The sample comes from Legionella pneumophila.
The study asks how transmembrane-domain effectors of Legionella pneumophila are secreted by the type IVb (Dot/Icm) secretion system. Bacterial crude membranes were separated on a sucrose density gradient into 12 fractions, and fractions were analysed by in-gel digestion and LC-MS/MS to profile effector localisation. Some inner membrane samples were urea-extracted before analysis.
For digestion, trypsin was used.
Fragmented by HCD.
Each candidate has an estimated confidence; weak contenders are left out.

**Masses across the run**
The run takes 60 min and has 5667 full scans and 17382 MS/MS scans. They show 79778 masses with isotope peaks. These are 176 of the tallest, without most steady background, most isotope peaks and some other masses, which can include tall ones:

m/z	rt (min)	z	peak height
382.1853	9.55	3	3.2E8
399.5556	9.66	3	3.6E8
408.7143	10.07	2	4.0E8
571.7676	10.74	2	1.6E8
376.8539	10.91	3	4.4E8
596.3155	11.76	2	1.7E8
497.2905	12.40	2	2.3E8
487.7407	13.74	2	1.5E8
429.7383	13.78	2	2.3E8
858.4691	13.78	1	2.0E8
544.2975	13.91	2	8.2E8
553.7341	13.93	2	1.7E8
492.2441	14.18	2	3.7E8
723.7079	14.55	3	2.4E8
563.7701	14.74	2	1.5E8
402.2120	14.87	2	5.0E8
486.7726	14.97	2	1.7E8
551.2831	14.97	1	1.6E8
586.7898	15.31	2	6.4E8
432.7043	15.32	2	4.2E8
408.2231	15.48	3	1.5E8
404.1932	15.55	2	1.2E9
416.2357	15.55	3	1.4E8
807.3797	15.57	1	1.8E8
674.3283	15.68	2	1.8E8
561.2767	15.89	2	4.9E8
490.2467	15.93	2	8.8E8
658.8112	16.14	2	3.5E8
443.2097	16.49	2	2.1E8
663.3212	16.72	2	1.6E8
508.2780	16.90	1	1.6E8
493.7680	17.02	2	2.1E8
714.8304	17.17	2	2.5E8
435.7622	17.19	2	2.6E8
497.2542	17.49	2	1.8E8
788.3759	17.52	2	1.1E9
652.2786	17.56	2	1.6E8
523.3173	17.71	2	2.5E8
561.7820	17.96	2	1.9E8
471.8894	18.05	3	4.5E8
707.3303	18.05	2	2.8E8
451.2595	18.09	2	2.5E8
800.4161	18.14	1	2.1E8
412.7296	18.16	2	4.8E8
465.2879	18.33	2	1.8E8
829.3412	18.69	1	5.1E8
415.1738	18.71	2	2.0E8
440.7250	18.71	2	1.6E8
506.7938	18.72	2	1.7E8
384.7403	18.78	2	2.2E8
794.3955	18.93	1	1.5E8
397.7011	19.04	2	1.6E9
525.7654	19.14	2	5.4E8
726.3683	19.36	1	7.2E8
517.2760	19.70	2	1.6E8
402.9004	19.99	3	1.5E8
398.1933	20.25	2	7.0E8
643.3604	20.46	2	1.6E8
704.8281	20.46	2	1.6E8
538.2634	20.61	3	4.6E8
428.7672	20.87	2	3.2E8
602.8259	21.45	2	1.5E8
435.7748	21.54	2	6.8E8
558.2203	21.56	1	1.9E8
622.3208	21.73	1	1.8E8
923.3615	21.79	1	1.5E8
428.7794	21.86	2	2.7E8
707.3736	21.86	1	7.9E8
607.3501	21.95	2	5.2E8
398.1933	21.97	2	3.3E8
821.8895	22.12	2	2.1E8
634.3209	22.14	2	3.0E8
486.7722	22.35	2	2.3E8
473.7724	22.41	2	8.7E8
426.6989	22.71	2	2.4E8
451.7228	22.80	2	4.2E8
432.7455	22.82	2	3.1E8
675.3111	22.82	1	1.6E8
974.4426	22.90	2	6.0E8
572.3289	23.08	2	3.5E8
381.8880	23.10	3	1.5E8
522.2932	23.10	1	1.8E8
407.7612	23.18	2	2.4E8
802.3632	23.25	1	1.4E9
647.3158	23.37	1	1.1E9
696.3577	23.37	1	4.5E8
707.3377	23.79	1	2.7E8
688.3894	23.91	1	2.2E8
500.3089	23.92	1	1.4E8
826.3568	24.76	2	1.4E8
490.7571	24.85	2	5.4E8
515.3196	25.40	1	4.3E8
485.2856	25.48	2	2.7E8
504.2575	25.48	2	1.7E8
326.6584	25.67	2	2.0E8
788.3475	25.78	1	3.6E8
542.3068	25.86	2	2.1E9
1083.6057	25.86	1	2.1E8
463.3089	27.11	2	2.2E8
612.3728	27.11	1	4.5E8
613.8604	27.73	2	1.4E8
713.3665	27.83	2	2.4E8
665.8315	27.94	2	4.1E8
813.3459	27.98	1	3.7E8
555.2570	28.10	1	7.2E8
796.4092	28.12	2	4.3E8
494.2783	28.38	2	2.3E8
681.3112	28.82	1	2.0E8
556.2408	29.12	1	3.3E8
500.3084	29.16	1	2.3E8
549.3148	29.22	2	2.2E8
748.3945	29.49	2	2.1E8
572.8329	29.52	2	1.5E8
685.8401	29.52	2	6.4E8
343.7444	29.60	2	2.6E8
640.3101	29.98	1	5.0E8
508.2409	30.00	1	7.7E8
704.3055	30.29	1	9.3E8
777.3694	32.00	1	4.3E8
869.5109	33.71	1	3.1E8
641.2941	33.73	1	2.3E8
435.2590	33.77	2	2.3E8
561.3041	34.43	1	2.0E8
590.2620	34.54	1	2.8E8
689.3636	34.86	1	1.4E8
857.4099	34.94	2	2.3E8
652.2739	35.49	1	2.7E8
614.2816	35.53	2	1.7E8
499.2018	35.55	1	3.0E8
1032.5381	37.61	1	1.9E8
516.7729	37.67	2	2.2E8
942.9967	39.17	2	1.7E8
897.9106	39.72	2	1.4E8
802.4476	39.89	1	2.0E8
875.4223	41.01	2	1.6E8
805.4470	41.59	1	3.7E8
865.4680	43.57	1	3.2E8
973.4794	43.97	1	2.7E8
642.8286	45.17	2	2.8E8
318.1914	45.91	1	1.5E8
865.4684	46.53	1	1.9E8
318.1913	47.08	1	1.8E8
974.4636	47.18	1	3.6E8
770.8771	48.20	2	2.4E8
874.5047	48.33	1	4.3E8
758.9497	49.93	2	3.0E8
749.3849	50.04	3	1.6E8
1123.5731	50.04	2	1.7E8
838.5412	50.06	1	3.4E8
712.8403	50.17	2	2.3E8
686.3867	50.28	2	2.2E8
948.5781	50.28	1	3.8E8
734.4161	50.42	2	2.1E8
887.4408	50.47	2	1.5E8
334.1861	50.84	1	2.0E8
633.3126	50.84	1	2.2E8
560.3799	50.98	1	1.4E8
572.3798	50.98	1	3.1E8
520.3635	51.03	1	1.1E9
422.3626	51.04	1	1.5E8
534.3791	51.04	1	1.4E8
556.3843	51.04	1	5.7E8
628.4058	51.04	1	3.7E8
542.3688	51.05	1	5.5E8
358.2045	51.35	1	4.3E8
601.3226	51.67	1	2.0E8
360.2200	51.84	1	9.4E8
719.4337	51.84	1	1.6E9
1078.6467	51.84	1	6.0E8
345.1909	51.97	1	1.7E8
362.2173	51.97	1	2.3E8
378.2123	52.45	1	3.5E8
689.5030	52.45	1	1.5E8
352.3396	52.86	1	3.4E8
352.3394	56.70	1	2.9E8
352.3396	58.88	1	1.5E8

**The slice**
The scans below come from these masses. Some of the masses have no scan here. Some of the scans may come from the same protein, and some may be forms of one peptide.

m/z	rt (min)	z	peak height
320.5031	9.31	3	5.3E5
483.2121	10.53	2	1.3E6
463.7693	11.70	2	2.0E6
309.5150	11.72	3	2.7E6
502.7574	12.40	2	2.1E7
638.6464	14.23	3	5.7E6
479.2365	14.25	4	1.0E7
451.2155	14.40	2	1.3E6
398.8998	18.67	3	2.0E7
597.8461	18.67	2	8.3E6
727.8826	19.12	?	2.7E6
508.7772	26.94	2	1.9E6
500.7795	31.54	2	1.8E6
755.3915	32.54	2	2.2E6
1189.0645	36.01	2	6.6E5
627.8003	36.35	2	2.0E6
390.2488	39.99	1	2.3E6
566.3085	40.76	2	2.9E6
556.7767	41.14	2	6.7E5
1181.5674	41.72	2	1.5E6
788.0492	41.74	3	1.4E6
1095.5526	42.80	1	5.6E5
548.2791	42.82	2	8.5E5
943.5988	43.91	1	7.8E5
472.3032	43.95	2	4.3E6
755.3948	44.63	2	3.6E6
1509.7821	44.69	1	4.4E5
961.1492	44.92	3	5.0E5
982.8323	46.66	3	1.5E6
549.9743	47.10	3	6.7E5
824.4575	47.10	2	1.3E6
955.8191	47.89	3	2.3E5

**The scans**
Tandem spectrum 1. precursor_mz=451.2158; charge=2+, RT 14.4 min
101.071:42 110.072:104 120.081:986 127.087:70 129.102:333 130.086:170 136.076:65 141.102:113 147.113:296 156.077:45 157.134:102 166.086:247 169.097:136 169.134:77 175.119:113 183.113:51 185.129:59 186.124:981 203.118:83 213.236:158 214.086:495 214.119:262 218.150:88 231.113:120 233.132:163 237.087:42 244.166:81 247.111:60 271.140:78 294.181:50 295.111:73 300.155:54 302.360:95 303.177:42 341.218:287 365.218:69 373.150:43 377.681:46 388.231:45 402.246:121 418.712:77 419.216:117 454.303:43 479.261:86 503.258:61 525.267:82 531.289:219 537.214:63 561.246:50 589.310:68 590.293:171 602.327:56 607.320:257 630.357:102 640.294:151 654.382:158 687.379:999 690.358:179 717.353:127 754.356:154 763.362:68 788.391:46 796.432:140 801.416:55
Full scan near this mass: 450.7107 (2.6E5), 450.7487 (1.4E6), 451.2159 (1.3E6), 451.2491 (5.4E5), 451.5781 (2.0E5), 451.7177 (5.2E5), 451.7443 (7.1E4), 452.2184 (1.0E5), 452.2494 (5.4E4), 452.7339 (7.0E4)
Annotation:
* 101.071 = immonium Q
* 120.081 = immonium F
* 129.102 = y1-H2O
* 130.086 = y1-NH3
* 147.113 = y1
* 218.150 = y2
* 231.113 = b2-CH4SO
* 295.111 = b2
* 365.218 = y3
* 377.681 = y6^2+
* 419.216 = parent-CH4SO^2+
* 479.261 = y4
* 537.214 = b4
* 590.293 = y5-NH3
* 607.320 = y5
* 690.358 = y6-CH4SO
* 754.356 = y6
Assignment: FM[Oxidation]QNFAK
Confidence in the match: 99%
Source protein: Acyl-coenzyme A dehydrogenase (JBJ86_06495, A0AAN5T0Y3)

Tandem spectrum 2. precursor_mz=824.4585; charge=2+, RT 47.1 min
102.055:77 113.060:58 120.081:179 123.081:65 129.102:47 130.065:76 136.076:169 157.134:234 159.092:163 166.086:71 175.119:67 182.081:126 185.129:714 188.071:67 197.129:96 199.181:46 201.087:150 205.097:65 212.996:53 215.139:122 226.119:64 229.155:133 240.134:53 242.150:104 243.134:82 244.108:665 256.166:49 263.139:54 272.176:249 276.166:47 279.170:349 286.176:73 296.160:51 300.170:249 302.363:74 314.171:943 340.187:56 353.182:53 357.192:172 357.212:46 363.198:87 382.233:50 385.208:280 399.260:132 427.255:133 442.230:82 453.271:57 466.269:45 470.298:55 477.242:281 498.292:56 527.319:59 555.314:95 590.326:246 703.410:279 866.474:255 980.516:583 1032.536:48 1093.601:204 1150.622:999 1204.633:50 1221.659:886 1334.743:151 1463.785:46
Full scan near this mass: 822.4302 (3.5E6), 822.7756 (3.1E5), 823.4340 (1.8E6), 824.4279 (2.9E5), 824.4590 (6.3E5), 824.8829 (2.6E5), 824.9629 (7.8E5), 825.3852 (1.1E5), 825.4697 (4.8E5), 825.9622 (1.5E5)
Annotation:
* 102.055 = immonium E
* 136.076 = immonium Y
* 157.134 = a2
* 175.119 = y1
* 185.129 = b2
* 201.087 = int. AE
* 215.139 = int. EI-CO
* 242.150 = int. IAG
* 243.134 = int. EI
* 276.166 = y2
* 286.176 = a3
* 296.160 = b3-H2O
* 314.171 = b3
* 363.198 = y3
* 385.208 = int. AEIA
* 399.260 = a4
* 427.255 = b4
* 470.298 = a5
* 477.242 = y4
* 498.292 = b5
* 527.319 = a6
* 555.314 = b6
* 590.326 = y5
* 703.410 = y6
* 866.474 = y7
* 980.516 = y8
* 1093.601 = y9
* 1150.622 = y10
* 1204.633 = y11-NH3
* 1221.659 = y11
* 1334.743 = y12
* 1463.785 = y13
Assignment: LAEIAGLNYLINSTR
Confidence in the match: 99%
Source protein: Acyl-coenzyme A dehydrogenase (JBJ86_06495, A0AAN5T0Y3)

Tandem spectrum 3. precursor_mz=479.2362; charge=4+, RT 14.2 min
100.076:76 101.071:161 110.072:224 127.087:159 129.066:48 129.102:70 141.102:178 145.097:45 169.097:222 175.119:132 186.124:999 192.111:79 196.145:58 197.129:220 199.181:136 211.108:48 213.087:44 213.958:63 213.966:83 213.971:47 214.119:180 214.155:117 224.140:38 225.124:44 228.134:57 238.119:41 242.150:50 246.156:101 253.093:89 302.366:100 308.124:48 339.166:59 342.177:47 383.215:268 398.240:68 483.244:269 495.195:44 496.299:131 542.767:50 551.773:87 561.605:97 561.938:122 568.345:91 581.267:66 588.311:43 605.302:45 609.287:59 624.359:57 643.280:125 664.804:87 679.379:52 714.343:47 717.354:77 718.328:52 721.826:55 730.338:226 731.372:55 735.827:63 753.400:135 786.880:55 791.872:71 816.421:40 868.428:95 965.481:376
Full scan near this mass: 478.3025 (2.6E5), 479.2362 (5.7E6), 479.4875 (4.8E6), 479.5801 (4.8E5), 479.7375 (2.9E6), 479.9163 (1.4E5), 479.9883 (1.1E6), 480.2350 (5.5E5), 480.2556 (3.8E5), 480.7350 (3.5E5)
Annotation:
* 101.071 = immonium Q
* 110.072 = immonium H
* 175.119 = y1
* 186.124 = a2
* 192.111 = y3^2+
* 213.087 = int. PD
* 214.119 = b2
* 214.155 = int. QL-CO
* 228.134 = int. VQ
* 242.150 = int. QL
* 246.156 = y2
* 253.093 = int. DH
* 342.177 = b3
* 383.215 = y3
* 483.244 = y8^2+
* 495.195 = int. NQDH
* 496.299 = y4
* 542.767 = y9-H2O^2+
* 551.773 = y9^2+
* 581.267 = b10^2+
* 609.287 = y10^2+
* 624.359 = y5
* 664.804 = y11-NH3^2+
* 721.826 = y12-NH3^2+
* 730.338 = y12^2+
* 753.400 = y6
* 786.880 = y13^2+
* 868.428 = y7
* 965.481 = y8
Assignment: NVQLNQDHPDEQLHAR
Confidence in the match: 99%
Source protein: Acyl-coenzyme A dehydrogenase (JBJ86_06495, A0AAN5T0Y3)

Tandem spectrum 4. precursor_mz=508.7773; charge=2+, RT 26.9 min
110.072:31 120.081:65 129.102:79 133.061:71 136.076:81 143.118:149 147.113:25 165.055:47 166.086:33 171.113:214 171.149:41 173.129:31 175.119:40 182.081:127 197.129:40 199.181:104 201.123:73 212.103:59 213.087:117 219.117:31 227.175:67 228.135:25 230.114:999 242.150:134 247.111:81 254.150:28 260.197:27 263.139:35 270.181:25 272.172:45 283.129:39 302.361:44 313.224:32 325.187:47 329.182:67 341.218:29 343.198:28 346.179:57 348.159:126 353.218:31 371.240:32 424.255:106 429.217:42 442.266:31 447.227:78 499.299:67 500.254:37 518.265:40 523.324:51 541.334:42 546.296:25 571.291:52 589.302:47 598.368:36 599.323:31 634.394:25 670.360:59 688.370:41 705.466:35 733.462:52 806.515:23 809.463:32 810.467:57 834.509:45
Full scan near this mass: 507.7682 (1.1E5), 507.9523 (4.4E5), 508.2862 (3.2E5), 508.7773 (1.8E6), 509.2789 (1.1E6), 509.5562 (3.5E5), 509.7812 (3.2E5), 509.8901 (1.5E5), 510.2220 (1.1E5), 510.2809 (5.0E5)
Annotation:
* 133.061 = y1
* 143.118 = a2
* 171.113 = b2
* 173.129 = int. VT-CO
* 197.129 = int. VP
* 201.123 = int. VT
* 212.103 = y2-H2O
* 213.087 = y2-NH3
* 219.117 = int. VM[Oxidation]-CO
* 230.114 = y2
* 242.150 = b3
* 247.111 = int. VM[Oxidation]
* 313.224 = a4
* 329.182 = y3
* 341.218 = b4
* 343.198 = int. AAVT
* 346.179 = int. VM[Oxidation]V
* 348.159 = int. TVM[Oxidation]
* 424.255 = b5-H2O
* 442.266 = b5
* 447.227 = int. VTVM[Oxidation]
* 523.324 = b6-H2O
* 541.334 = b6
* 670.360 = b7-H2O
* 688.370 = b7
Assignment: VAAVTVM[Oxidation]VPN
Confidence in the match: 99%
Source protein: Acyl-coenzyme A dehydrogenase (JBJ86_06495, A0AAN5T0Y3)

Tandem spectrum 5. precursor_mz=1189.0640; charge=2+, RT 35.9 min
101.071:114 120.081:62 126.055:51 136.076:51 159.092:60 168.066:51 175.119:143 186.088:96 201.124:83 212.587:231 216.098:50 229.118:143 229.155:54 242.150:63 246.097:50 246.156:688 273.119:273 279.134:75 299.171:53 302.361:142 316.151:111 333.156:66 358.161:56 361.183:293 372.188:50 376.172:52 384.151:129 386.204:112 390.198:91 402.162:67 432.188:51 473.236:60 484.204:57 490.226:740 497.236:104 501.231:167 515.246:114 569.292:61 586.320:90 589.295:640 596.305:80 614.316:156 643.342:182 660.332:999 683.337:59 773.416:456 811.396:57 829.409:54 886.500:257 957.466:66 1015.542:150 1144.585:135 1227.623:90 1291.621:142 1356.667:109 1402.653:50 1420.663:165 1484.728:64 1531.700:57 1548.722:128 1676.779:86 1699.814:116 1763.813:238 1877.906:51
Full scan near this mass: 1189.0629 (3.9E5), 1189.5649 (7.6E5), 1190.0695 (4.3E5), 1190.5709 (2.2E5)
Annotation:
* 101.071 = immonium Q
* 175.119 = y1
* 186.088 = int. GQ
* 201.124 = a2
* 216.098 = int. SQ
* 229.118 = b2
* 242.150 = int. QL
* 246.156 = y2
* 273.119 = int. SGQ
* 299.171 = int. GQL
* 316.151 = b3
* 361.183 = y3
* 386.204 = int. SGQL
* 402.162 = int. ESGQ
* 473.236 = a5
* 484.204 = b5-NH3
* 490.226 = y4
* 501.231 = b5
* 586.320 = a6
* 589.295 = y5
* 596.305 = b6-H2O
* 614.316 = b6
* 660.332 = y6
* 683.337 = b7-H2O
* 773.416 = y7
* 811.396 = b8-H2O
* 829.409 = b8
* 886.500 = y8
* 957.466 = b9
* 1015.542 = y9
* 1144.585 = y10
* 1227.623 = y11-CH4SO
* 1291.621 = y11
* 1356.667 = y12-CH4SO
* 1402.653 = y12-H2O
* 1420.663 = y12
* 1484.728 = y13-CH4SO
* 1531.700 = y13-NH3
* 1548.722 = y13
* 1676.779 = y14
* 1699.814 = y15-CH4SO
* 1763.813 = y15
Assignment: VESGQLSQQEM[Oxidation]EELLAVEDAR
Confidence in the match: 99%
Source protein: Acyl-coenzyme A dehydrogenase (JBJ86_06495, A0AAN5T0Y3)

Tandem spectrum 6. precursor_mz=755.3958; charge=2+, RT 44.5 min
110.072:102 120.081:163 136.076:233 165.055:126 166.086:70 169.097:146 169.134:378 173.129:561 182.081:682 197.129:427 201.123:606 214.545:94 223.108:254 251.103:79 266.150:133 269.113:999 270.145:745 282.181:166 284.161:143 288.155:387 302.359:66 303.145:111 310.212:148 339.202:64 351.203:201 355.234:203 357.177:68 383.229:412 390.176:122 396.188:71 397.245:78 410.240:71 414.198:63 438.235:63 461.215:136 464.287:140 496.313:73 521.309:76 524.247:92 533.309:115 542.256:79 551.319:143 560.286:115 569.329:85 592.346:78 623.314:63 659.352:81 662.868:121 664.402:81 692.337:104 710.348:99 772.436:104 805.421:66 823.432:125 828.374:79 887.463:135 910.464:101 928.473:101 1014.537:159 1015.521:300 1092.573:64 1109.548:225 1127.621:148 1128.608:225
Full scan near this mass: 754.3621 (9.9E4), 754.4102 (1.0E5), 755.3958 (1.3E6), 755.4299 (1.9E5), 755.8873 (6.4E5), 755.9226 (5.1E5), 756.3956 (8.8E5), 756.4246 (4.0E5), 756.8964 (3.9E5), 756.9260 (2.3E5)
Annotation:
* 136.076 = immonium Y
* 169.097 = int. PA
* 173.129 = a2
* 182.081 = y1
* 201.123 = b2
* 251.103 = y2-H2O
* 269.113 = y2
* 270.145 = b3-H2O
* 282.181 = int. LPA
* 288.155 = b3
* 339.202 = int. PALG
* 383.229 = b4-H2O
* 410.240 = int. PALGA
* 551.319 = b6-H2O
* 569.329 = b6
* 664.402 = b7-H2O
* 828.374 = y9
* 1109.548 = y12
Assignment: SISLPALGAGSSSISY
Confidence in the match: 99%
Source protein: Acyl-coenzyme A dehydrogenase (JBJ86_06495, A0AAN5T0Y3)

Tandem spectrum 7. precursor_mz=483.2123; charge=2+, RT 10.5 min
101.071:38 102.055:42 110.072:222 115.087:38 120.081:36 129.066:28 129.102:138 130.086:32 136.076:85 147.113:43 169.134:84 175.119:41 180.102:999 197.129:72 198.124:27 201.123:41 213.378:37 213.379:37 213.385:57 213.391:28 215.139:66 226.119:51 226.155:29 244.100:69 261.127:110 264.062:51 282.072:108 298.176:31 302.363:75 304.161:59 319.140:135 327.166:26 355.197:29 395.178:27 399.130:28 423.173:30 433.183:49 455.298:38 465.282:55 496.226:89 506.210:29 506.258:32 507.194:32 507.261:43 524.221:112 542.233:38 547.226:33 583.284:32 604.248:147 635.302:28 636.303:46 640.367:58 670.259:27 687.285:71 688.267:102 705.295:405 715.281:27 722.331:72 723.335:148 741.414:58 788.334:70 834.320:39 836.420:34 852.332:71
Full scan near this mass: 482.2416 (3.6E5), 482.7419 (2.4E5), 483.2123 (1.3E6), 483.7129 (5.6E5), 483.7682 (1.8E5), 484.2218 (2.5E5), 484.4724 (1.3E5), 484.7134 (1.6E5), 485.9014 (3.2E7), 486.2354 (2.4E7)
Annotation:
* 110.072 = immonium H
* 136.076 = immonium Y
* 197.129 = b2-CH4SO
* 261.127 = b2
* 298.176 = b3-CH4SO
* 319.140 = y2
* 355.197 = b4-CH4SO
* 423.173 = int. GNNH
* 433.183 = y3
* 547.226 = y4
* 583.284 = b6-CH4SO
* 604.248 = y5
* 687.285 = y6-H2O
* 688.267 = y6-NH3
* 705.295 = y6
* 788.334 = y7-CH4SO
* 834.320 = y7-H2O
* 852.332 = y7
Assignment: LM[Oxidation]TGNNHY
Confidence in the match: 99%
Source protein: Acyl-coenzyme A dehydrogenase (JBJ86_06495, A0AAN5T0Y3)

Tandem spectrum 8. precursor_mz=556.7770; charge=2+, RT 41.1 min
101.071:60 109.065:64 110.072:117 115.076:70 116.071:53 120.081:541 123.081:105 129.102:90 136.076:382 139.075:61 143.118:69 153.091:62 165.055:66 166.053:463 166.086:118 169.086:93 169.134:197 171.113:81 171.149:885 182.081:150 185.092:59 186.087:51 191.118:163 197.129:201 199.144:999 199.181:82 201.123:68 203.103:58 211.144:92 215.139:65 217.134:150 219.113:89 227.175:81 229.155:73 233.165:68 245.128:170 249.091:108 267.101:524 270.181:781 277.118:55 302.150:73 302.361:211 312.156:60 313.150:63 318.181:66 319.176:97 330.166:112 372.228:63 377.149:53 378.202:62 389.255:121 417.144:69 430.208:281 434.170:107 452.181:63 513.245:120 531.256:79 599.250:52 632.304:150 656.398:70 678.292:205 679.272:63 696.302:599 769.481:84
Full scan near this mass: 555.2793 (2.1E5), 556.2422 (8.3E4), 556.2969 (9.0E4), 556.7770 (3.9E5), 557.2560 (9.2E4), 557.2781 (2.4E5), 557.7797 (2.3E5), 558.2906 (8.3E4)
Annotation:
* 101.071 = immonium Q
* 120.081 = immonium F
* 143.118 = int. VA-CO
* 166.053 = y1
* 171.113 = int. VA
* 171.149 = a2
* 186.087 = int. GQ
* 191.118 = int. AF-CO
* 199.144 = b2
* 203.103 = y2-CH4SO
* 217.134 = int. FP-CO
* 219.113 = int. AF
* 245.128 = int. FP
* 249.091 = y2-H2O
* 267.101 = y2
* 270.181 = b3
* 302.150 = int. PFG
* 318.181 = int. VAF
* 377.149 = y3-H2O
* 430.208 = int. PFGQ
* 434.170 = y4-H2O
* 452.181 = y4
* 531.256 = int. PFGQT
* 599.250 = y5
* 632.304 = y6-CH4SO
* 678.292 = y6-H2O
* 679.272 = y6-NH3
* 696.302 = y6
Assignment: VVAFPFGQTM[Oxidation]
Confidence in the match: 99%
Source protein: Acyl-coenzyme A dehydrogenase (JBJ86_06495, A0AAN5T0Y3)

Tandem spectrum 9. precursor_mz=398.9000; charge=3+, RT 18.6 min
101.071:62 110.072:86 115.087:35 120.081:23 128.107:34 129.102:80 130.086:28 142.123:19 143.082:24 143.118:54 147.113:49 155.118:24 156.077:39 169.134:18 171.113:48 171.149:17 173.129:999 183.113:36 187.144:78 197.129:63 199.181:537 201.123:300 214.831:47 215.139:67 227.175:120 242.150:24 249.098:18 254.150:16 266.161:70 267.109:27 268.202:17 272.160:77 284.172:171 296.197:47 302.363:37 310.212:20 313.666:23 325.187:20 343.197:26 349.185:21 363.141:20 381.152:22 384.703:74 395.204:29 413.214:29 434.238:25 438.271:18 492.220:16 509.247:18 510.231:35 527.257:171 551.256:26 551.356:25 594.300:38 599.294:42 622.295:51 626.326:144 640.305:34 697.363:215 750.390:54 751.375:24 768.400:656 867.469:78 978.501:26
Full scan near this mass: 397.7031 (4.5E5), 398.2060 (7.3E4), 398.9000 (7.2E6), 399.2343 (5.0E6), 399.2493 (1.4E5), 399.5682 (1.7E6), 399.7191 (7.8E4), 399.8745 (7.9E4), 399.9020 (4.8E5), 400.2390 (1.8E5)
Annotation:
* 110.072 = immonium H
* 115.087 = int. AA-CO
* 129.102 = y1-H2O
* 130.086 = y1-NH3
* 143.082 = int. AA
* 143.118 = int. VA-CO
* 147.113 = y1
* 171.113 = int. VA
* 173.129 = int. TV-CO
* 183.113 = int. TV-H2O
* 187.144 = int. LT-CO
* 197.129 = int. LT-H2O
* 199.181 = a2
* 201.123 = int. TV
* 215.139 = int. LT
* 227.175 = b2
* 242.150 = int. VAA
* 249.098 = int. EH-H2O
* 254.150 = int. TVA-H2O
* 266.161 = y2-H2O
* 267.109 = int. EH
* 272.160 = int. TVA
* 284.172 = y2
* 310.212 = b3-H2O
* 313.666 = y5^2+
* 343.197 = int. TVAA
* 349.185 = y6^2+
* 363.141 = int. NEH-H2O
* 381.152 = int. NEH
* 384.703 = y7^2+
* 395.204 = y3-H2O
* 413.214 = y3
* 434.238 = y8^2+
* 509.247 = y4-H2O
* 510.231 = y4-NH3
* 527.257 = y4
* 551.356 = b6-H2O
* 626.326 = y5
* 697.363 = y6
* 750.390 = y7-H2O
* 751.375 = y7-NH3
* 768.400 = y7
* 867.469 = y8
Assignment: LLTVAAVNEHK
Confidence in the match: 99%
Source protein: Acyl-coenzyme A dehydrogenase (JBJ86_06495, A0AAN5T0Y3)

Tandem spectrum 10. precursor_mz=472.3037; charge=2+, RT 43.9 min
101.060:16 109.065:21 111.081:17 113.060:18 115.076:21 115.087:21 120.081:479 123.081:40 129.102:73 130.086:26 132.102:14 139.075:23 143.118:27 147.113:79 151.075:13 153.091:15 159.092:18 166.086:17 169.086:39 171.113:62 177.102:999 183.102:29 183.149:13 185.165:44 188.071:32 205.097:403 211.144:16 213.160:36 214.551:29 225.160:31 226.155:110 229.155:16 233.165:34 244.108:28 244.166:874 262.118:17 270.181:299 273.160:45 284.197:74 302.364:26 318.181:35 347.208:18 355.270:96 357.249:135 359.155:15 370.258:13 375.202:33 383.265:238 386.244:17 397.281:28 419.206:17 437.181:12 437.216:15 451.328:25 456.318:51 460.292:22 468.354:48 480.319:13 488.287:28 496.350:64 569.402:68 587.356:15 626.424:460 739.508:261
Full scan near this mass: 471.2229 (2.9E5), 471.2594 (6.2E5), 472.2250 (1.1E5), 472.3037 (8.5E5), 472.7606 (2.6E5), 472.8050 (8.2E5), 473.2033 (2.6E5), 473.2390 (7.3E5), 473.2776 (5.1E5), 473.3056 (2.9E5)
Annotation:
* 120.081 = immonium F
* 129.102 = y1-H2O
* 130.086 = y1-NH3
* 143.118 = int. LG-CO
* 147.113 = y1
* 171.113 = int. LG
* 177.102 = a2
* 183.149 = int. IP-CO
* 185.165 = int. LV-CO
* 205.097 = b2
* 211.144 = int. IP
* 213.160 = int. LV
* 226.155 = y2-H2O
* 244.166 = y2
* 270.181 = int. GLV
* 284.197 = int. LGL
* 318.181 = b3
* 347.208 = a4
* 357.249 = y3
* 370.258 = y7^2+
* 375.202 = b4
* 383.265 = int. LGLV
* 456.318 = y4
* 460.292 = a5
* 488.287 = b5
* 569.402 = y5
* 587.356 = b6
* 626.424 = y6
* 739.508 = y7
Assignment: GFLGLVIPK
Confidence in the match: 99%
Source protein: Acyl-coenzyme A dehydrogenase (JBJ86_06495, A0AAN5T0Y3)

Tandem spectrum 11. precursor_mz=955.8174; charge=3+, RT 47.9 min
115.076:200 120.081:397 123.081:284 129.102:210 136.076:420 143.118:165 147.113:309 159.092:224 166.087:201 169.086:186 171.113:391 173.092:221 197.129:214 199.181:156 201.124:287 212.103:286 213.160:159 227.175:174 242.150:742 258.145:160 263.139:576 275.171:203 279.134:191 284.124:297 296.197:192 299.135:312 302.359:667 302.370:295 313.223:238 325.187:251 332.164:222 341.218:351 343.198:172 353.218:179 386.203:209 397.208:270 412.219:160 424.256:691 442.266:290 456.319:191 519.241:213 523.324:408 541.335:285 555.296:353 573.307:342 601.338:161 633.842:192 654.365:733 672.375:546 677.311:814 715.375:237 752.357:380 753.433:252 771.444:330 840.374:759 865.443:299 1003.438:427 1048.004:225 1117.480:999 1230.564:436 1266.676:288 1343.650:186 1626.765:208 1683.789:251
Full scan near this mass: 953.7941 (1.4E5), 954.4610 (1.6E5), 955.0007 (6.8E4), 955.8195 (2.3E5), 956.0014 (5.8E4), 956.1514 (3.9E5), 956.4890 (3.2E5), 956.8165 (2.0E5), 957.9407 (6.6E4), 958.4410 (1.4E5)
Compared with scan 4, the neutral mass is about 1848.89 Da heavier. The peaks in common include scan 4's b2, b3, b4, b5 and b6.
Annotation:
* 129.102 = y1-H2O
* 136.076 = immonium Y
* 143.118 = a2
* 147.113 = y1
* 171.113 = b2
* 197.129 = int. VP
* 199.181 = int. LI-CO
* 201.124 = int. VT
* 212.103 = int. PN
* 227.175 = int. LI
* 242.150 = b3
* 258.145 = y2-NH3
* 275.171 = y2
* 284.124 = int. PGE
* 299.135 = int. PNS
* 313.223 = a4
* 325.187 = int. LGPG
* 332.164 = int. TVM
* 341.218 = b4
* 343.198 = int. AAVT
* 386.203 = y3-H2O
* 397.208 = int. PGEL
* 412.219 = int. PNSL
* 424.256 = b5-H2O
* 442.266 = b5
* 519.241 = y4
* 523.324 = b6-H2O
* 541.335 = b6
* 654.365 = b7-H2O
* 672.375 = b7
* 677.311 = y6
* 753.433 = b8-H2O
* 771.444 = b8
* 840.374 = y7
* 1003.438 = y8
* 1048.004 = y19^2+
* 1117.480 = y9
* 1230.564 = y10
* 1343.650 = y11
* 1626.765 = y14
* 1683.789 = y15
Assignment: VAAVTVMVPNSLGPGELINYYGTDEQK
Confidence in the match: 99%
Source protein: Acyl-coenzyme A dehydrogenase (JBJ86_06495, A0AAN5T0Y3)

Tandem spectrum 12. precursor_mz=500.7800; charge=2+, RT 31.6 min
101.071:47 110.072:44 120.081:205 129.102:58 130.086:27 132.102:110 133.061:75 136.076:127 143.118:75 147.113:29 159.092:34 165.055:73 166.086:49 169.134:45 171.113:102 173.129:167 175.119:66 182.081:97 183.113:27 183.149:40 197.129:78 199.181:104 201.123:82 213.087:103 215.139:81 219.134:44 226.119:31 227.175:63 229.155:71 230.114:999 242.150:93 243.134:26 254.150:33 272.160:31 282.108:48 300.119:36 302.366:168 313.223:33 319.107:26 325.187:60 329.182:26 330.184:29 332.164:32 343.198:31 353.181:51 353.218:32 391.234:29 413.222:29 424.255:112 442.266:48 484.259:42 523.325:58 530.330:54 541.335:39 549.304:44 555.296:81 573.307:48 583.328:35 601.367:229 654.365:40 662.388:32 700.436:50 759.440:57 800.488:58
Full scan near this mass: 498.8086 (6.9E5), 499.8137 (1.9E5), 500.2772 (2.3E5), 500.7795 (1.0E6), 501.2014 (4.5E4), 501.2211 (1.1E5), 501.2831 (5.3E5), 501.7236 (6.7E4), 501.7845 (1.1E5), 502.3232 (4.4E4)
Against scan 4, the neutral mass is about 15.99 Da lighter. Recurring here: scan 4's b2, b3, b5, b6, y1, y2 and y3.
Annotation:
* 133.061 = y1
* 143.118 = a2
* 171.113 = b2
* 213.087 = y2-NH3
* 230.114 = y2
* 242.150 = b3
* 254.150 = int. AVT-H2O
* 272.160 = int. AVT
* 329.182 = y3
* 330.184 = int. VMV
* 332.164 = int. TVM
* 343.198 = int. AAVT
* 424.255 = b5-H2O
* 442.266 = b5
* 523.325 = b6-H2O
* 541.335 = b6
* 654.365 = b7-H2O
Assignment: VAAVTVMVPN
Confidence in the match: 98%
Source protein: Acyl-coenzyme A dehydrogenase (JBJ86_06495, A0AAN5T0Y3)

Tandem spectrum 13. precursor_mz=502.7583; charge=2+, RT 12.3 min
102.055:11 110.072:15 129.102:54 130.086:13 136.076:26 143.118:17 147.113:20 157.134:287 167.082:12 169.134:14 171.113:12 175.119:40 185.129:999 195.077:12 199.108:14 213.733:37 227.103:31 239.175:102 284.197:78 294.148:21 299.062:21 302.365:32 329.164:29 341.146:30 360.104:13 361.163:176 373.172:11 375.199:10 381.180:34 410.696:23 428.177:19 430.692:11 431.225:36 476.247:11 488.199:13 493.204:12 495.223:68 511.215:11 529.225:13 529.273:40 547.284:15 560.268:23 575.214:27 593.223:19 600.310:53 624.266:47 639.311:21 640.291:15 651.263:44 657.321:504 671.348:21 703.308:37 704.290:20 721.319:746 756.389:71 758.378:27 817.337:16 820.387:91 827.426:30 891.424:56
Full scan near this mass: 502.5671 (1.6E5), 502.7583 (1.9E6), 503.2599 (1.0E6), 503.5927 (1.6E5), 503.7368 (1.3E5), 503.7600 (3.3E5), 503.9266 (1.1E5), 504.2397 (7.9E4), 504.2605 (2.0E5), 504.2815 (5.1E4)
Annotation:
* 102.055 = immonium E
* 129.102 = y1-H2O
* 130.086 = y1-NH3
* 143.118 = int. AV-CO
* 147.113 = y1
* 157.134 = a2
* 171.113 = int. AV
* 185.129 = b2
* 199.108 = int. PE-CO
* 227.103 = int. PE
* 284.197 = b3
* 294.148 = y2
* 329.164 = y6-CH4SO^2+
* 341.146 = int. PEN
* 361.163 = y6^2+
* 381.180 = y3
* 410.696 = y7^2+
* 428.177 = int. PENS
* 431.225 = y4-CH4SO
* 495.223 = y4
* 560.268 = y5-CH4SO
* 575.214 = int. PENSM[Oxidation]
* 624.266 = y5
* 657.321 = y6-CH4SO
* 703.308 = y6-H2O
* 704.290 = y6-NH3
* 721.319 = y6
* 756.389 = y7-CH4SO
* 820.387 = y7
* 827.426 = y8-CH4SO
* 891.424 = y8
Assignment: IAVPENSM[Oxidation]K
Confidence in the match: 99%
Source protein: Acyl-coenzyme A dehydrogenase (JBJ86_06495, A0AAN5T0Y3)

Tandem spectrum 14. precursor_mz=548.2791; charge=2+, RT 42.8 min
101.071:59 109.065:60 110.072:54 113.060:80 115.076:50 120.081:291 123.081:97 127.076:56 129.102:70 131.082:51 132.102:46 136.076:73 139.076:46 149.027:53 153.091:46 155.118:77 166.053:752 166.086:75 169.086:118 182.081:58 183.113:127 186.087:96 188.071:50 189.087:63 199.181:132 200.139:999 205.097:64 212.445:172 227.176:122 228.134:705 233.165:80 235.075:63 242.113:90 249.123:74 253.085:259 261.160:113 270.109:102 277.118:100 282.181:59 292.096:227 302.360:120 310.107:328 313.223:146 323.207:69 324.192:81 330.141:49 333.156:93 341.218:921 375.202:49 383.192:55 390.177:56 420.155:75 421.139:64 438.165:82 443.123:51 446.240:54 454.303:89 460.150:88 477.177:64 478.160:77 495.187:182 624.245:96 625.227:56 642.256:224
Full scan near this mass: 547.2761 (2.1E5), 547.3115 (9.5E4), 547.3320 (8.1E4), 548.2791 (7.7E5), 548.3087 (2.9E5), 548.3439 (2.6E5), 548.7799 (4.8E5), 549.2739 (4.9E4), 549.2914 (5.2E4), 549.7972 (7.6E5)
Annotation:
* 101.071 = immonium Q
* 120.081 = immonium F
* 166.053 = y1
* 186.087 = int. GQ
* 189.087 = y2-CH4SO
* 199.181 = int. LL-CO
* 200.139 = a2
* 205.097 = int. FG
* 227.176 = int. LL
* 228.134 = b2
* 233.165 = int. IF-CO
* 235.075 = y2-H2O
* 253.085 = y2
* 261.160 = int. IF
* 292.096 = y3-H2O
* 310.107 = y3
* 313.223 = a3
* 323.207 = b3-H2O
* 324.192 = b3-NH3
* 330.141 = int. GQGS
* 333.156 = int. FGQ
* 341.218 = b3
* 390.177 = int. FGQG
* 420.155 = y4-H2O
* 421.139 = y4-NH3
* 438.165 = y4
* 446.240 = int. IFGQ
* 454.303 = b4
* 477.177 = y5-H2O
* 478.160 = y5-NH3
* 495.187 = y5
* 624.245 = y6-H2O
* 625.227 = y6-NH3
* 642.256 = y6
Assignment: NLLIFGQGSM[Oxidation]
Confidence in the match: 99%
Source protein: Acyl-coenzyme A dehydrogenase (JBJ86_06495, A0AAN5T0Y3)

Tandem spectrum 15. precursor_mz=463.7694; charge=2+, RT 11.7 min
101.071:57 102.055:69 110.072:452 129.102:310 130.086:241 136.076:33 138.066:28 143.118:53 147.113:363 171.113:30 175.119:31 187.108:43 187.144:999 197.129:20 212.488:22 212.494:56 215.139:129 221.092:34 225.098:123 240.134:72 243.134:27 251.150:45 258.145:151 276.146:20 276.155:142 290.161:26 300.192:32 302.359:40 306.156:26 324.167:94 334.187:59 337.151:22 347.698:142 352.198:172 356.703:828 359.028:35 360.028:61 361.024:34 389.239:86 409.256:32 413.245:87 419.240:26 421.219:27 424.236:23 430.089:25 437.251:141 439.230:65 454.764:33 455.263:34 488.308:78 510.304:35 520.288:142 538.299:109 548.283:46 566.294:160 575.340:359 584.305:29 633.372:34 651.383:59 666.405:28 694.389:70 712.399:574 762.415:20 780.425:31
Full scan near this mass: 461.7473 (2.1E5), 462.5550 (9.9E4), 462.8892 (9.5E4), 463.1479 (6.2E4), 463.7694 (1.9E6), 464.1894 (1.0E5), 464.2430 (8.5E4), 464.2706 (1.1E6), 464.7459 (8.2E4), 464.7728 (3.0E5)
Annotation:
* 102.055 = immonium E
* 110.072 = immonium H
* 129.102 = y1-H2O
* 130.086 = y1-NH3
* 147.113 = y1
* 187.108 = int. SV
* 187.144 = a2
* 197.129 = b2-H2O
* 215.139 = b2
* 225.098 = int. HS
* 243.134 = int. IE
* 251.150 = int. LH
* 258.145 = y2-H2O
* 276.155 = y2
* 300.192 = int. SVI
* 306.156 = int. HSV-H2O
* 324.167 = int. HSV
* 334.187 = b3-H2O
* 347.698 = y6-H2O^2+
* 352.198 = b3
* 356.703 = y6^2+
* 389.239 = y3
* 413.245 = y7^2+
* 421.219 = b4-H2O
* 437.251 = int. LHSV
* 439.230 = b4
* 454.764 = parent-H2O^2+
* 455.263 = parent-H2O^2+ iso1
* 488.308 = y4
* 510.304 = a5
* 520.288 = b5-H2O
* 538.299 = b5
* 575.340 = y5
* 633.372 = b6-H2O
* 651.383 = b6
* 694.389 = y6-H2O
* 712.399 = y6
* 762.415 = b7-H2O
* 780.425 = b7
Assignment: TLHSVIEK
Confidence in the match: 99%
Source protein: Acyl-coenzyme A dehydrogenase (JBJ86_06495, A0AAN5T0Y3)

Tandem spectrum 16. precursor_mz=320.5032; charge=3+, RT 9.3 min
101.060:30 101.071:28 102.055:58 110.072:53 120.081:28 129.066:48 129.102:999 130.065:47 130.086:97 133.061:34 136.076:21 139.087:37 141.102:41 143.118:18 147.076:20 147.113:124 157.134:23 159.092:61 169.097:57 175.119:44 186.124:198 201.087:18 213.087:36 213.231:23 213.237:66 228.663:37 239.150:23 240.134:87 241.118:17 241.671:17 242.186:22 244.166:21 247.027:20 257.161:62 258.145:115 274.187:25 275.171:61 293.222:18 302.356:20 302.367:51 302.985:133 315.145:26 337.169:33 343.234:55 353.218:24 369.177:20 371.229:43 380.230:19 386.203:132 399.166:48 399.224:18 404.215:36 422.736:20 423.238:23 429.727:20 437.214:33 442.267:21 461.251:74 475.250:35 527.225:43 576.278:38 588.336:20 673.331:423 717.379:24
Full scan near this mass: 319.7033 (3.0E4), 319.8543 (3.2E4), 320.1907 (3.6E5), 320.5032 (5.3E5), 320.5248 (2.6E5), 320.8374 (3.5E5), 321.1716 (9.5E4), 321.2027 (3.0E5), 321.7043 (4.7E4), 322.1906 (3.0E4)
Annotation:
* 101.071 = immonium Q
* 129.102 = y1-H2O
* 130.086 = y1-NH3
* 147.113 = y1
* 159.092 = immonium W
* 257.161 = y2-H2O
* 258.145 = y2-NH3
* 275.171 = y2
* 337.169 = y5^2+
* 399.166 = int. PDW
* 429.727 = y7^2+
* 461.251 = y3
* 527.225 = int. PDWQ
* 576.278 = y4
* 673.331 = y5
Assignment: TGKPDWQK
Confidence in the match: 99%
Source protein: Acyl-coenzyme A dehydrogenase (JBJ86_06495, A0AAN5T0Y3)

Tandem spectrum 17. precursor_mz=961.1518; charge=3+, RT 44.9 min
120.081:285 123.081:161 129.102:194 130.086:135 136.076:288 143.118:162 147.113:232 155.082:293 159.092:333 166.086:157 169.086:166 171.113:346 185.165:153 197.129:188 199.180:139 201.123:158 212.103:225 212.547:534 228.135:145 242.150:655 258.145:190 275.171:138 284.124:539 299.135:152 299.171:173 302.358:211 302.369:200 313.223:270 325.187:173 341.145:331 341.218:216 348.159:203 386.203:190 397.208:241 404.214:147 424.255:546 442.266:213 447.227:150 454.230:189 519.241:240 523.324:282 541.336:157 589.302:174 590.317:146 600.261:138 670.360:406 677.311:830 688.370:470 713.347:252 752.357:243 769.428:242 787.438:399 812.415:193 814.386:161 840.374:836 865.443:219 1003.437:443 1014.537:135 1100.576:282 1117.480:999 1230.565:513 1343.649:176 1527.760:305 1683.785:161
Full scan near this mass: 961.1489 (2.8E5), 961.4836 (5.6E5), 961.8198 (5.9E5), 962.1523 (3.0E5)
Relative to scan 11, this peptide measures about 16.00 Da heavier. Shared peaks include that scan's y4, y6, y7, y8, y9, y10, y11 and y15. Moved by the same mass: scan 11's b7 to 688.370, b8 to 787.438.
Annotation:
* 129.102 = y1-H2O
* 130.086 = y1-NH3
* 136.076 = immonium Y
* 143.118 = a2
* 147.113 = y1
* 155.082 = int. GP
* 171.113 = b2
* 197.129 = int. VP
* 201.123 = int. VT
* 212.103 = int. PN
* 228.135 = int. IN
* 242.150 = b3
* 258.145 = y2-NH3
* 275.171 = y2
* 284.124 = int. PGE
* 299.135 = int. PNS
* 313.223 = a4
* 325.187 = int. LGPG
* 341.145 = int. GPGE
* 341.218 = b4
* 348.159 = int. TVM[Oxidation]
* 386.203 = y3-H2O
* 397.208 = int. PGEL
* 404.214 = y3
* 424.255 = b5-H2O
* 442.266 = b5
* 447.227 = int. VTVM[Oxidation]
* 519.241 = y4
* 523.324 = b6-H2O
* 541.336 = b6
* 670.360 = b7-H2O
* 677.311 = y6
* 688.370 = b7
* 769.428 = b8-H2O
* 787.438 = b8
* 840.374 = y7
* 1003.437 = y8
* 1117.480 = y9
* 1230.565 = y10
* 1343.649 = y11
* 1683.785 = y15
Assignment: VAAVTVM[Oxidation]VPNSLGPGELINYYGTDEQK
Confidence in the match: 99%
Source protein: Acyl-coenzyme A dehydrogenase (JBJ86_06495, A0AAN5T0Y3)

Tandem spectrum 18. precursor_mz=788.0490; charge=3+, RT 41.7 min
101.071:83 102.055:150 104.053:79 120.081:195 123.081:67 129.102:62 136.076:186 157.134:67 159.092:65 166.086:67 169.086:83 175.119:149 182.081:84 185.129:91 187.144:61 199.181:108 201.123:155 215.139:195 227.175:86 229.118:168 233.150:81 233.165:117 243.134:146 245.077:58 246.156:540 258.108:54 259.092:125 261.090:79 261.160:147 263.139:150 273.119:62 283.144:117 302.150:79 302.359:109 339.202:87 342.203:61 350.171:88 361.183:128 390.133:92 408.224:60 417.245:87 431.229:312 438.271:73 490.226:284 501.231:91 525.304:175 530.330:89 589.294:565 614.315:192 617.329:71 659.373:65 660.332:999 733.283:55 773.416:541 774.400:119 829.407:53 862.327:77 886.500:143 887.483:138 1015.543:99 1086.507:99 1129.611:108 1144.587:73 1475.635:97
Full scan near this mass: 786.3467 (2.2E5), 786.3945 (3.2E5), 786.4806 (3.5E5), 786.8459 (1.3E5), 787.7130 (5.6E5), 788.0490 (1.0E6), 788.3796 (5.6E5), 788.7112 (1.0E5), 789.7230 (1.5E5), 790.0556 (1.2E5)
Annotation:
* 101.071 = immonium Q
* 102.055 = immonium E
* 104.053 = immonium M
* 157.134 = int. LA-CO
* 175.119 = y1
* 185.129 = int. LA
* 199.181 = int. LL-CO
* 201.123 = a2
* 215.139 = int. EL-CO
* 227.175 = int. LL
* 229.118 = b2
* 243.134 = int. EL
* 245.077 = int. ED
* 246.156 = y2
* 258.108 = int. QE
* 259.092 = int. EE
* 261.090 = int. EM
* 273.119 = int. SGQ
* 361.183 = y3
* 390.133 = int. EME
* 490.226 = y4
* 501.231 = b5
* 589.294 = y5
* 614.315 = b6
* 660.332 = y6
* 773.416 = y7
* 829.407 = b8
* 886.500 = y8
* 1015.543 = y9
* 1086.507 = b10
* 1144.587 = y10
* 1475.635 = b13
Assignment: VESGQLSQQEMEELLAVEDAR via the M+1 peak
Confidence in the match: 85%
Source protein: Acyl-coenzyme A dehydrogenase (JBJ86_06495, A0AAN5T0Y3)

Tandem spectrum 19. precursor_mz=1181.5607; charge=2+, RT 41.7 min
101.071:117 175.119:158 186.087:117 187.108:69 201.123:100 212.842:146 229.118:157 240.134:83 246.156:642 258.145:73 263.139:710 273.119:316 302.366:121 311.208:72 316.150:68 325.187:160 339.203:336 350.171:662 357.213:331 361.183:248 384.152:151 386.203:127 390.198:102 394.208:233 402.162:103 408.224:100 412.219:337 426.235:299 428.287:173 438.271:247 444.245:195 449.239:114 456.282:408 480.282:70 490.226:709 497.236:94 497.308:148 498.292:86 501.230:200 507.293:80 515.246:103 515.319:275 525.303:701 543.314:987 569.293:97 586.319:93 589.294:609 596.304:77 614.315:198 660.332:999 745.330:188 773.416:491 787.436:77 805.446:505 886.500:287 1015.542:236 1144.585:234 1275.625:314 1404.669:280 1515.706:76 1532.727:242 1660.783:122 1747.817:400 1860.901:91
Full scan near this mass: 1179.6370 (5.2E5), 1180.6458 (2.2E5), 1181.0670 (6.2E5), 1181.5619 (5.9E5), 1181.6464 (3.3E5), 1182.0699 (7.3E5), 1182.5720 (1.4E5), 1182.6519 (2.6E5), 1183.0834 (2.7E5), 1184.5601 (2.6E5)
Annotation:
* 101.071 = immonium Q
* 175.119 = y1
* 186.087 = int. GQ
* 201.123 = a2
* 229.118 = b2
* 246.156 = y2
* 273.119 = int. SGQ
* 316.150 = b3
* 361.183 = y3
* 386.203 = int. SGQL
* 402.162 = int. ESGQ
* 490.226 = y4
* 501.230 = b5
* 586.319 = a6
* 589.294 = y5
* 596.304 = b6-H2O
* 614.315 = b6
* 660.332 = y6
* 773.416 = y7
* 886.500 = y8
* 1015.542 = y9
* 1144.585 = y10
* 1275.625 = y11
* 1404.669 = y12
* 1515.706 = y13-NH3
* 1532.727 = y13
* 1660.783 = y14
* 1747.817 = y15
* 1860.901 = y16
Assignment: VESGQLSQQEMEELLAVEDAR via the M+1 peak
Confidence in the match: 90%
Source protein: Acyl-coenzyme A dehydrogenase (JBJ86_06495, A0AAN5T0Y3)

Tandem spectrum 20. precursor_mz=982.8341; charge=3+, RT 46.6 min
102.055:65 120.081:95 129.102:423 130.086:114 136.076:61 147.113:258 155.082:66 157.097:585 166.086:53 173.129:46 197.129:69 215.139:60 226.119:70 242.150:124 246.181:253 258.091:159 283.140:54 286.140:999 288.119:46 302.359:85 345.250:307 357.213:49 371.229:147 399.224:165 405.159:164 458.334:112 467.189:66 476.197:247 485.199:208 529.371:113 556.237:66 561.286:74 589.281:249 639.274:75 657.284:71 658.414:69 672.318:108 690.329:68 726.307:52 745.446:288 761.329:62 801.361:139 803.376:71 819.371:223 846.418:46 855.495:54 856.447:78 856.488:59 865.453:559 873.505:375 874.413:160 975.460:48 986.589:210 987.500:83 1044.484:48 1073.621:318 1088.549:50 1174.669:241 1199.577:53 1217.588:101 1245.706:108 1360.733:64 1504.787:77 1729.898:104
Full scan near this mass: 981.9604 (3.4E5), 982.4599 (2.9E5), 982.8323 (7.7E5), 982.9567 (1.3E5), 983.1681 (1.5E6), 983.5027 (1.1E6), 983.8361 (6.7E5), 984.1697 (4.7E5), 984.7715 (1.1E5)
Annotation:
* 102.055 = immonium E
* 120.081 = immonium F
* 129.102 = a2
* 130.086 = y1-NH3
* 147.113 = y1
* 155.082 = int. PG
* 157.097 = b2
* 173.129 = y3^2+
* 197.129 = int. LT-H2O
* 215.139 = int. LT
* 226.119 = int. PGA
* 242.150 = int. IQ
* 246.181 = y2
* 258.091 = int. PC[Carbamidomethyl]
* 283.140 = int. PGAG
* 286.140 = b3
* 288.119 = int. DAT
* 345.250 = y3
* 371.229 = a4
* 399.224 = b4
* 405.159 = int. PC[Carbamidomethyl]F
* 458.334 = y4
* 476.197 = int. PC[Carbamidomethyl]FA
* 485.199 = int. PGAGSD
* 529.371 = y5
* 589.281 = int. PC[Carbamidomethyl]FAL
* 658.414 = y6
* 690.329 = int. PC[Carbamidomethyl]FALT
* 745.446 = y7
* 803.376 = b7
* 846.418 = a8
* 855.495 = y8-H2O
* 856.447 = y18-H2O^2+
* 865.453 = y18^2+
* 873.505 = y8
* 874.413 = b8
* 986.589 = y9
* 987.500 = b9
* 1073.621 = y10
* 1088.549 = b10
* 1174.669 = y11
* 1199.577 = b11-H2O
* 1217.588 = b11
* 1245.706 = y12
* 1360.733 = y13
* 1504.787 = y15
* 1729.898 = y18
Assignment: GVEIPC[Carbamidomethyl]FALTEPGAGSDATSIQSEAIVVK
Confidence in the match: 99%
Source protein: Acyl-coenzyme A dehydrogenase (JBJ86_06495, A0AAN5T0Y3)

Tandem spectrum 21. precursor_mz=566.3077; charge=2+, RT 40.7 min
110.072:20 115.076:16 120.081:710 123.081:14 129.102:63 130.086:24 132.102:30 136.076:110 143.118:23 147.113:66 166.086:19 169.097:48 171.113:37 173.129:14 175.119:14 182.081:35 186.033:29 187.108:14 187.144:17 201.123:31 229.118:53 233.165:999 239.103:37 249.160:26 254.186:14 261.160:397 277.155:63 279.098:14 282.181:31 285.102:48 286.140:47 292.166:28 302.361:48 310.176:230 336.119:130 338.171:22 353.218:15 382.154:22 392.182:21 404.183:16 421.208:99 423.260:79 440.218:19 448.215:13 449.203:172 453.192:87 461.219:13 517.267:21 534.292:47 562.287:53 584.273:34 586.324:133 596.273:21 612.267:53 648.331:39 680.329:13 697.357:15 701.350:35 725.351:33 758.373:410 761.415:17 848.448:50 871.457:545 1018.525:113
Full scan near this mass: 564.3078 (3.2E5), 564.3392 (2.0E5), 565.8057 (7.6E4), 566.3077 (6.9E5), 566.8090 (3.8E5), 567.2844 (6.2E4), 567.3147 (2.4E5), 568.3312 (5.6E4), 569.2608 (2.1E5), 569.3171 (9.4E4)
Annotation:
* 120.081 = immonium F
* 129.102 = y1-H2O
* 130.086 = y1-NH3
* 136.076 = immonium Y
* 143.118 = int. IG-CO
* 147.113 = y1
* 171.113 = int. IG
* 233.165 = a2
* 249.160 = int. YL-CO
* 261.160 = b2
* 277.155 = int. YL
* 279.098 = int. DY
* 286.140 = int. IGD
* 292.166 = y2-H2O
* 310.176 = y2
* 336.119 = int. GDY
* 392.182 = int. DYL
* 423.260 = y3
* 440.218 = int. YLY
* 449.203 = int. IGDY
* 586.324 = y4
* 701.350 = y5
* 758.373 = y6
* 871.457 = y7
* 1018.525 = y8
Assignment: LFIGDYLYK
Confidence in the match: 99%
Source protein: Acyl-coenzyme A dehydrogenase (JBJ86_06495, A0AAN5T0Y3)

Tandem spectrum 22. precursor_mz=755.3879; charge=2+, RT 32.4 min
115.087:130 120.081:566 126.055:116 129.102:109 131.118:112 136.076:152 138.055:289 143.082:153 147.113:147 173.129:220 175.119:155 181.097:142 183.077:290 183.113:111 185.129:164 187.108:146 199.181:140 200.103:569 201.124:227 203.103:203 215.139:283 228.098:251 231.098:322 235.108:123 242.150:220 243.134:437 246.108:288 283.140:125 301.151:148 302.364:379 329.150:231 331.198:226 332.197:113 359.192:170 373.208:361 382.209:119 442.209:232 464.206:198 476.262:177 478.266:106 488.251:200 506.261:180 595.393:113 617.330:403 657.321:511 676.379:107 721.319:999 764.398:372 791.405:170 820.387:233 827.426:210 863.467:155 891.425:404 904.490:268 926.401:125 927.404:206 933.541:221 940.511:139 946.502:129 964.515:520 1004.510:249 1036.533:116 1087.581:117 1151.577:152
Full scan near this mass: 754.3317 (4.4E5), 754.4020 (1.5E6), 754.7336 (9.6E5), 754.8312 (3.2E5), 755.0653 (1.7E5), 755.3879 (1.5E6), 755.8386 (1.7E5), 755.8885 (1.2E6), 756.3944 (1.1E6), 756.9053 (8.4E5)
Against scan 13, this peptide measures about 505.26 Da heavier. Recurring here: scan 13's y1, y6, y7 and y8.
Annotation:
* 120.081 = immonium F
* 129.102 = y1-H2O
* 147.113 = y1
* 228.098 = b3-H2O
* 246.108 = b3
* 331.198 = a4
* 332.197 = int. FIA
* 359.192 = b4
* 478.266 = a5
* 488.251 = b5-H2O
* 506.261 = b5
* 657.321 = y6-CH4SO
* 721.319 = y6
* 820.387 = y7
* 827.426 = y8-CH4SO
* 891.425 = y8
* 940.511 = y9-CH4SO
* 1004.510 = y9
* 1087.581 = y10-CH4SO
* 1151.577 = y10
Assignment: TSGLFIAVPENSM[Oxidation]K
Confidence in the match: 99%
Source protein: Acyl-coenzyme A dehydrogenase (JBJ86_06495, A0AAN5T0Y3)

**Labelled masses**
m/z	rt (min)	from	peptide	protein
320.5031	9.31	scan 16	TGKPDWQK	Acyl-coenzyme A dehydrogenase (A0AAN5T0Y3)
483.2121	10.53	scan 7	LM[Oxidation]TGNNHY	Acyl-coenzyme A dehydrogenase (A0AAN5T0Y3)
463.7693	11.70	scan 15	TLHSVIEK	Acyl-coenzyme A dehydrogenase (A0AAN5T0Y3)
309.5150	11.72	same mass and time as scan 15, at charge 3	TLHSVIEK	Acyl-coenzyme A dehydrogenase (A0AAN5T0Y3)
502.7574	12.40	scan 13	IAVPENSM[Oxidation]K	Acyl-coenzyme A dehydrogenase (A0AAN5T0Y3)
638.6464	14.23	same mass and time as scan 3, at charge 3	NVQLNQDHPDEQLHAR	Acyl-coenzyme A dehydrogenase (A0AAN5T0Y3)
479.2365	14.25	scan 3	NVQLNQDHPDEQLHAR	Acyl-coenzyme A dehydrogenase (A0AAN5T0Y3)
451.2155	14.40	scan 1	FM[Oxidation]QNFAK	Acyl-coenzyme A dehydrogenase (A0AAN5T0Y3)
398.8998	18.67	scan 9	LLTVAAVNEHK	Acyl-coenzyme A dehydrogenase (A0AAN5T0Y3)
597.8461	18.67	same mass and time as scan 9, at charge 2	LLTVAAVNEHK	Acyl-coenzyme A dehydrogenase (A0AAN5T0Y3)
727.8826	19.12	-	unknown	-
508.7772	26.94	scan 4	VAAVTVM[Oxidation]VPN	Acyl-coenzyme A dehydrogenase (A0AAN5T0Y3)
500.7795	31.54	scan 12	VAAVTVMVPN	Acyl-coenzyme A dehydrogenase (A0AAN5T0Y3)
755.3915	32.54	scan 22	TSGLFIAVPENSM[Oxidation]K	Acyl-coenzyme A dehydrogenase (A0AAN5T0Y3)
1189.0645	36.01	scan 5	VESGQLSQQEM[Oxidation]EELLAVEDAR	Acyl-coenzyme A dehydrogenase (A0AAN5T0Y3)
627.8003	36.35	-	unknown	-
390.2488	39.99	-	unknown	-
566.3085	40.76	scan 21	LFIGDYLYK	Acyl-coenzyme A dehydrogenase (A0AAN5T0Y3)
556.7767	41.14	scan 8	VVAFPFGQTM[Oxidation]	Acyl-coenzyme A dehydrogenase (A0AAN5T0Y3)
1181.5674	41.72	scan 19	VESGQLSQQEMEELLAVEDAR via the M+1 peak	Acyl-coenzyme A dehydrogenase (A0AAN5T0Y3)
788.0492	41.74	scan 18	VESGQLSQQEMEELLAVEDAR via the M+1 peak	Acyl-coenzyme A dehydrogenase (A0AAN5T0Y3)
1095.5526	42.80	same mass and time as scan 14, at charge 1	NLLIFGQGSM[Oxidation]	Acyl-coenzyme A dehydrogenase (A0AAN5T0Y3)
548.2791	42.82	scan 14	NLLIFGQGSM[Oxidation]	Acyl-coenzyme A dehydrogenase (A0AAN5T0Y3)
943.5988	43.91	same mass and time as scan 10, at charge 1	GFLGLVIPK	Acyl-coenzyme A dehydrogenase (A0AAN5T0Y3)
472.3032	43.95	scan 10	GFLGLVIPK	Acyl-coenzyme A dehydrogenase (A0AAN5T0Y3)
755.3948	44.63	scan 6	SISLPALGAGSSSISY	Acyl-coenzyme A dehydrogenase (A0AAN5T0Y3)
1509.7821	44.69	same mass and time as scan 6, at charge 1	SISLPALGAGSSSISY	Acyl-coenzyme A dehydrogenase (A0AAN5T0Y3)
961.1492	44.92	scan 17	VAAVTVM[Oxidation]VPNSLGPGELINYYGTDEQK	Acyl-coenzyme A dehydrogenase (A0AAN5T0Y3)
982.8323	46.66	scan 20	GVEIPC[Carbamidomethyl]FALTEPGAGSDATSIQSEAIVVK	Acyl-coenzyme A dehydrogenase (A0AAN5T0Y3)
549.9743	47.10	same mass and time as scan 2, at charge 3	LAEIAGLNYLINSTR	Acyl-coenzyme A dehydrogenase (A0AAN5T0Y3)
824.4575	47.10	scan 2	LAEIAGLNYLINSTR	Acyl-coenzyme A dehydrogenase (A0AAN5T0Y3)
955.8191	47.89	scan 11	VAAVTVMVPNSLGPGELINYYGTDEQK	Acyl-coenzyme A dehydrogenase (A0AAN5T0Y3)

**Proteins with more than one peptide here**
- Scans 1, 2, 3, 4, 5, 6, 7, 8, 9, 10, 11, 12, 13, 14, 15, 16, 17, 18, 19, 20, 21 and 22: 18 peptides of Acyl-coenzyme A dehydrogenase (JBJ86_06495, A0AAN5T0Y3). These scans cover residues 69-77, 107-114, 164-172, 197-223, 233-261, 376-391, 418-443, 506-515, 547-553, 560-573, 627-642, 674-683, 697-704, 761-781 and 799-806 of its 812 residues.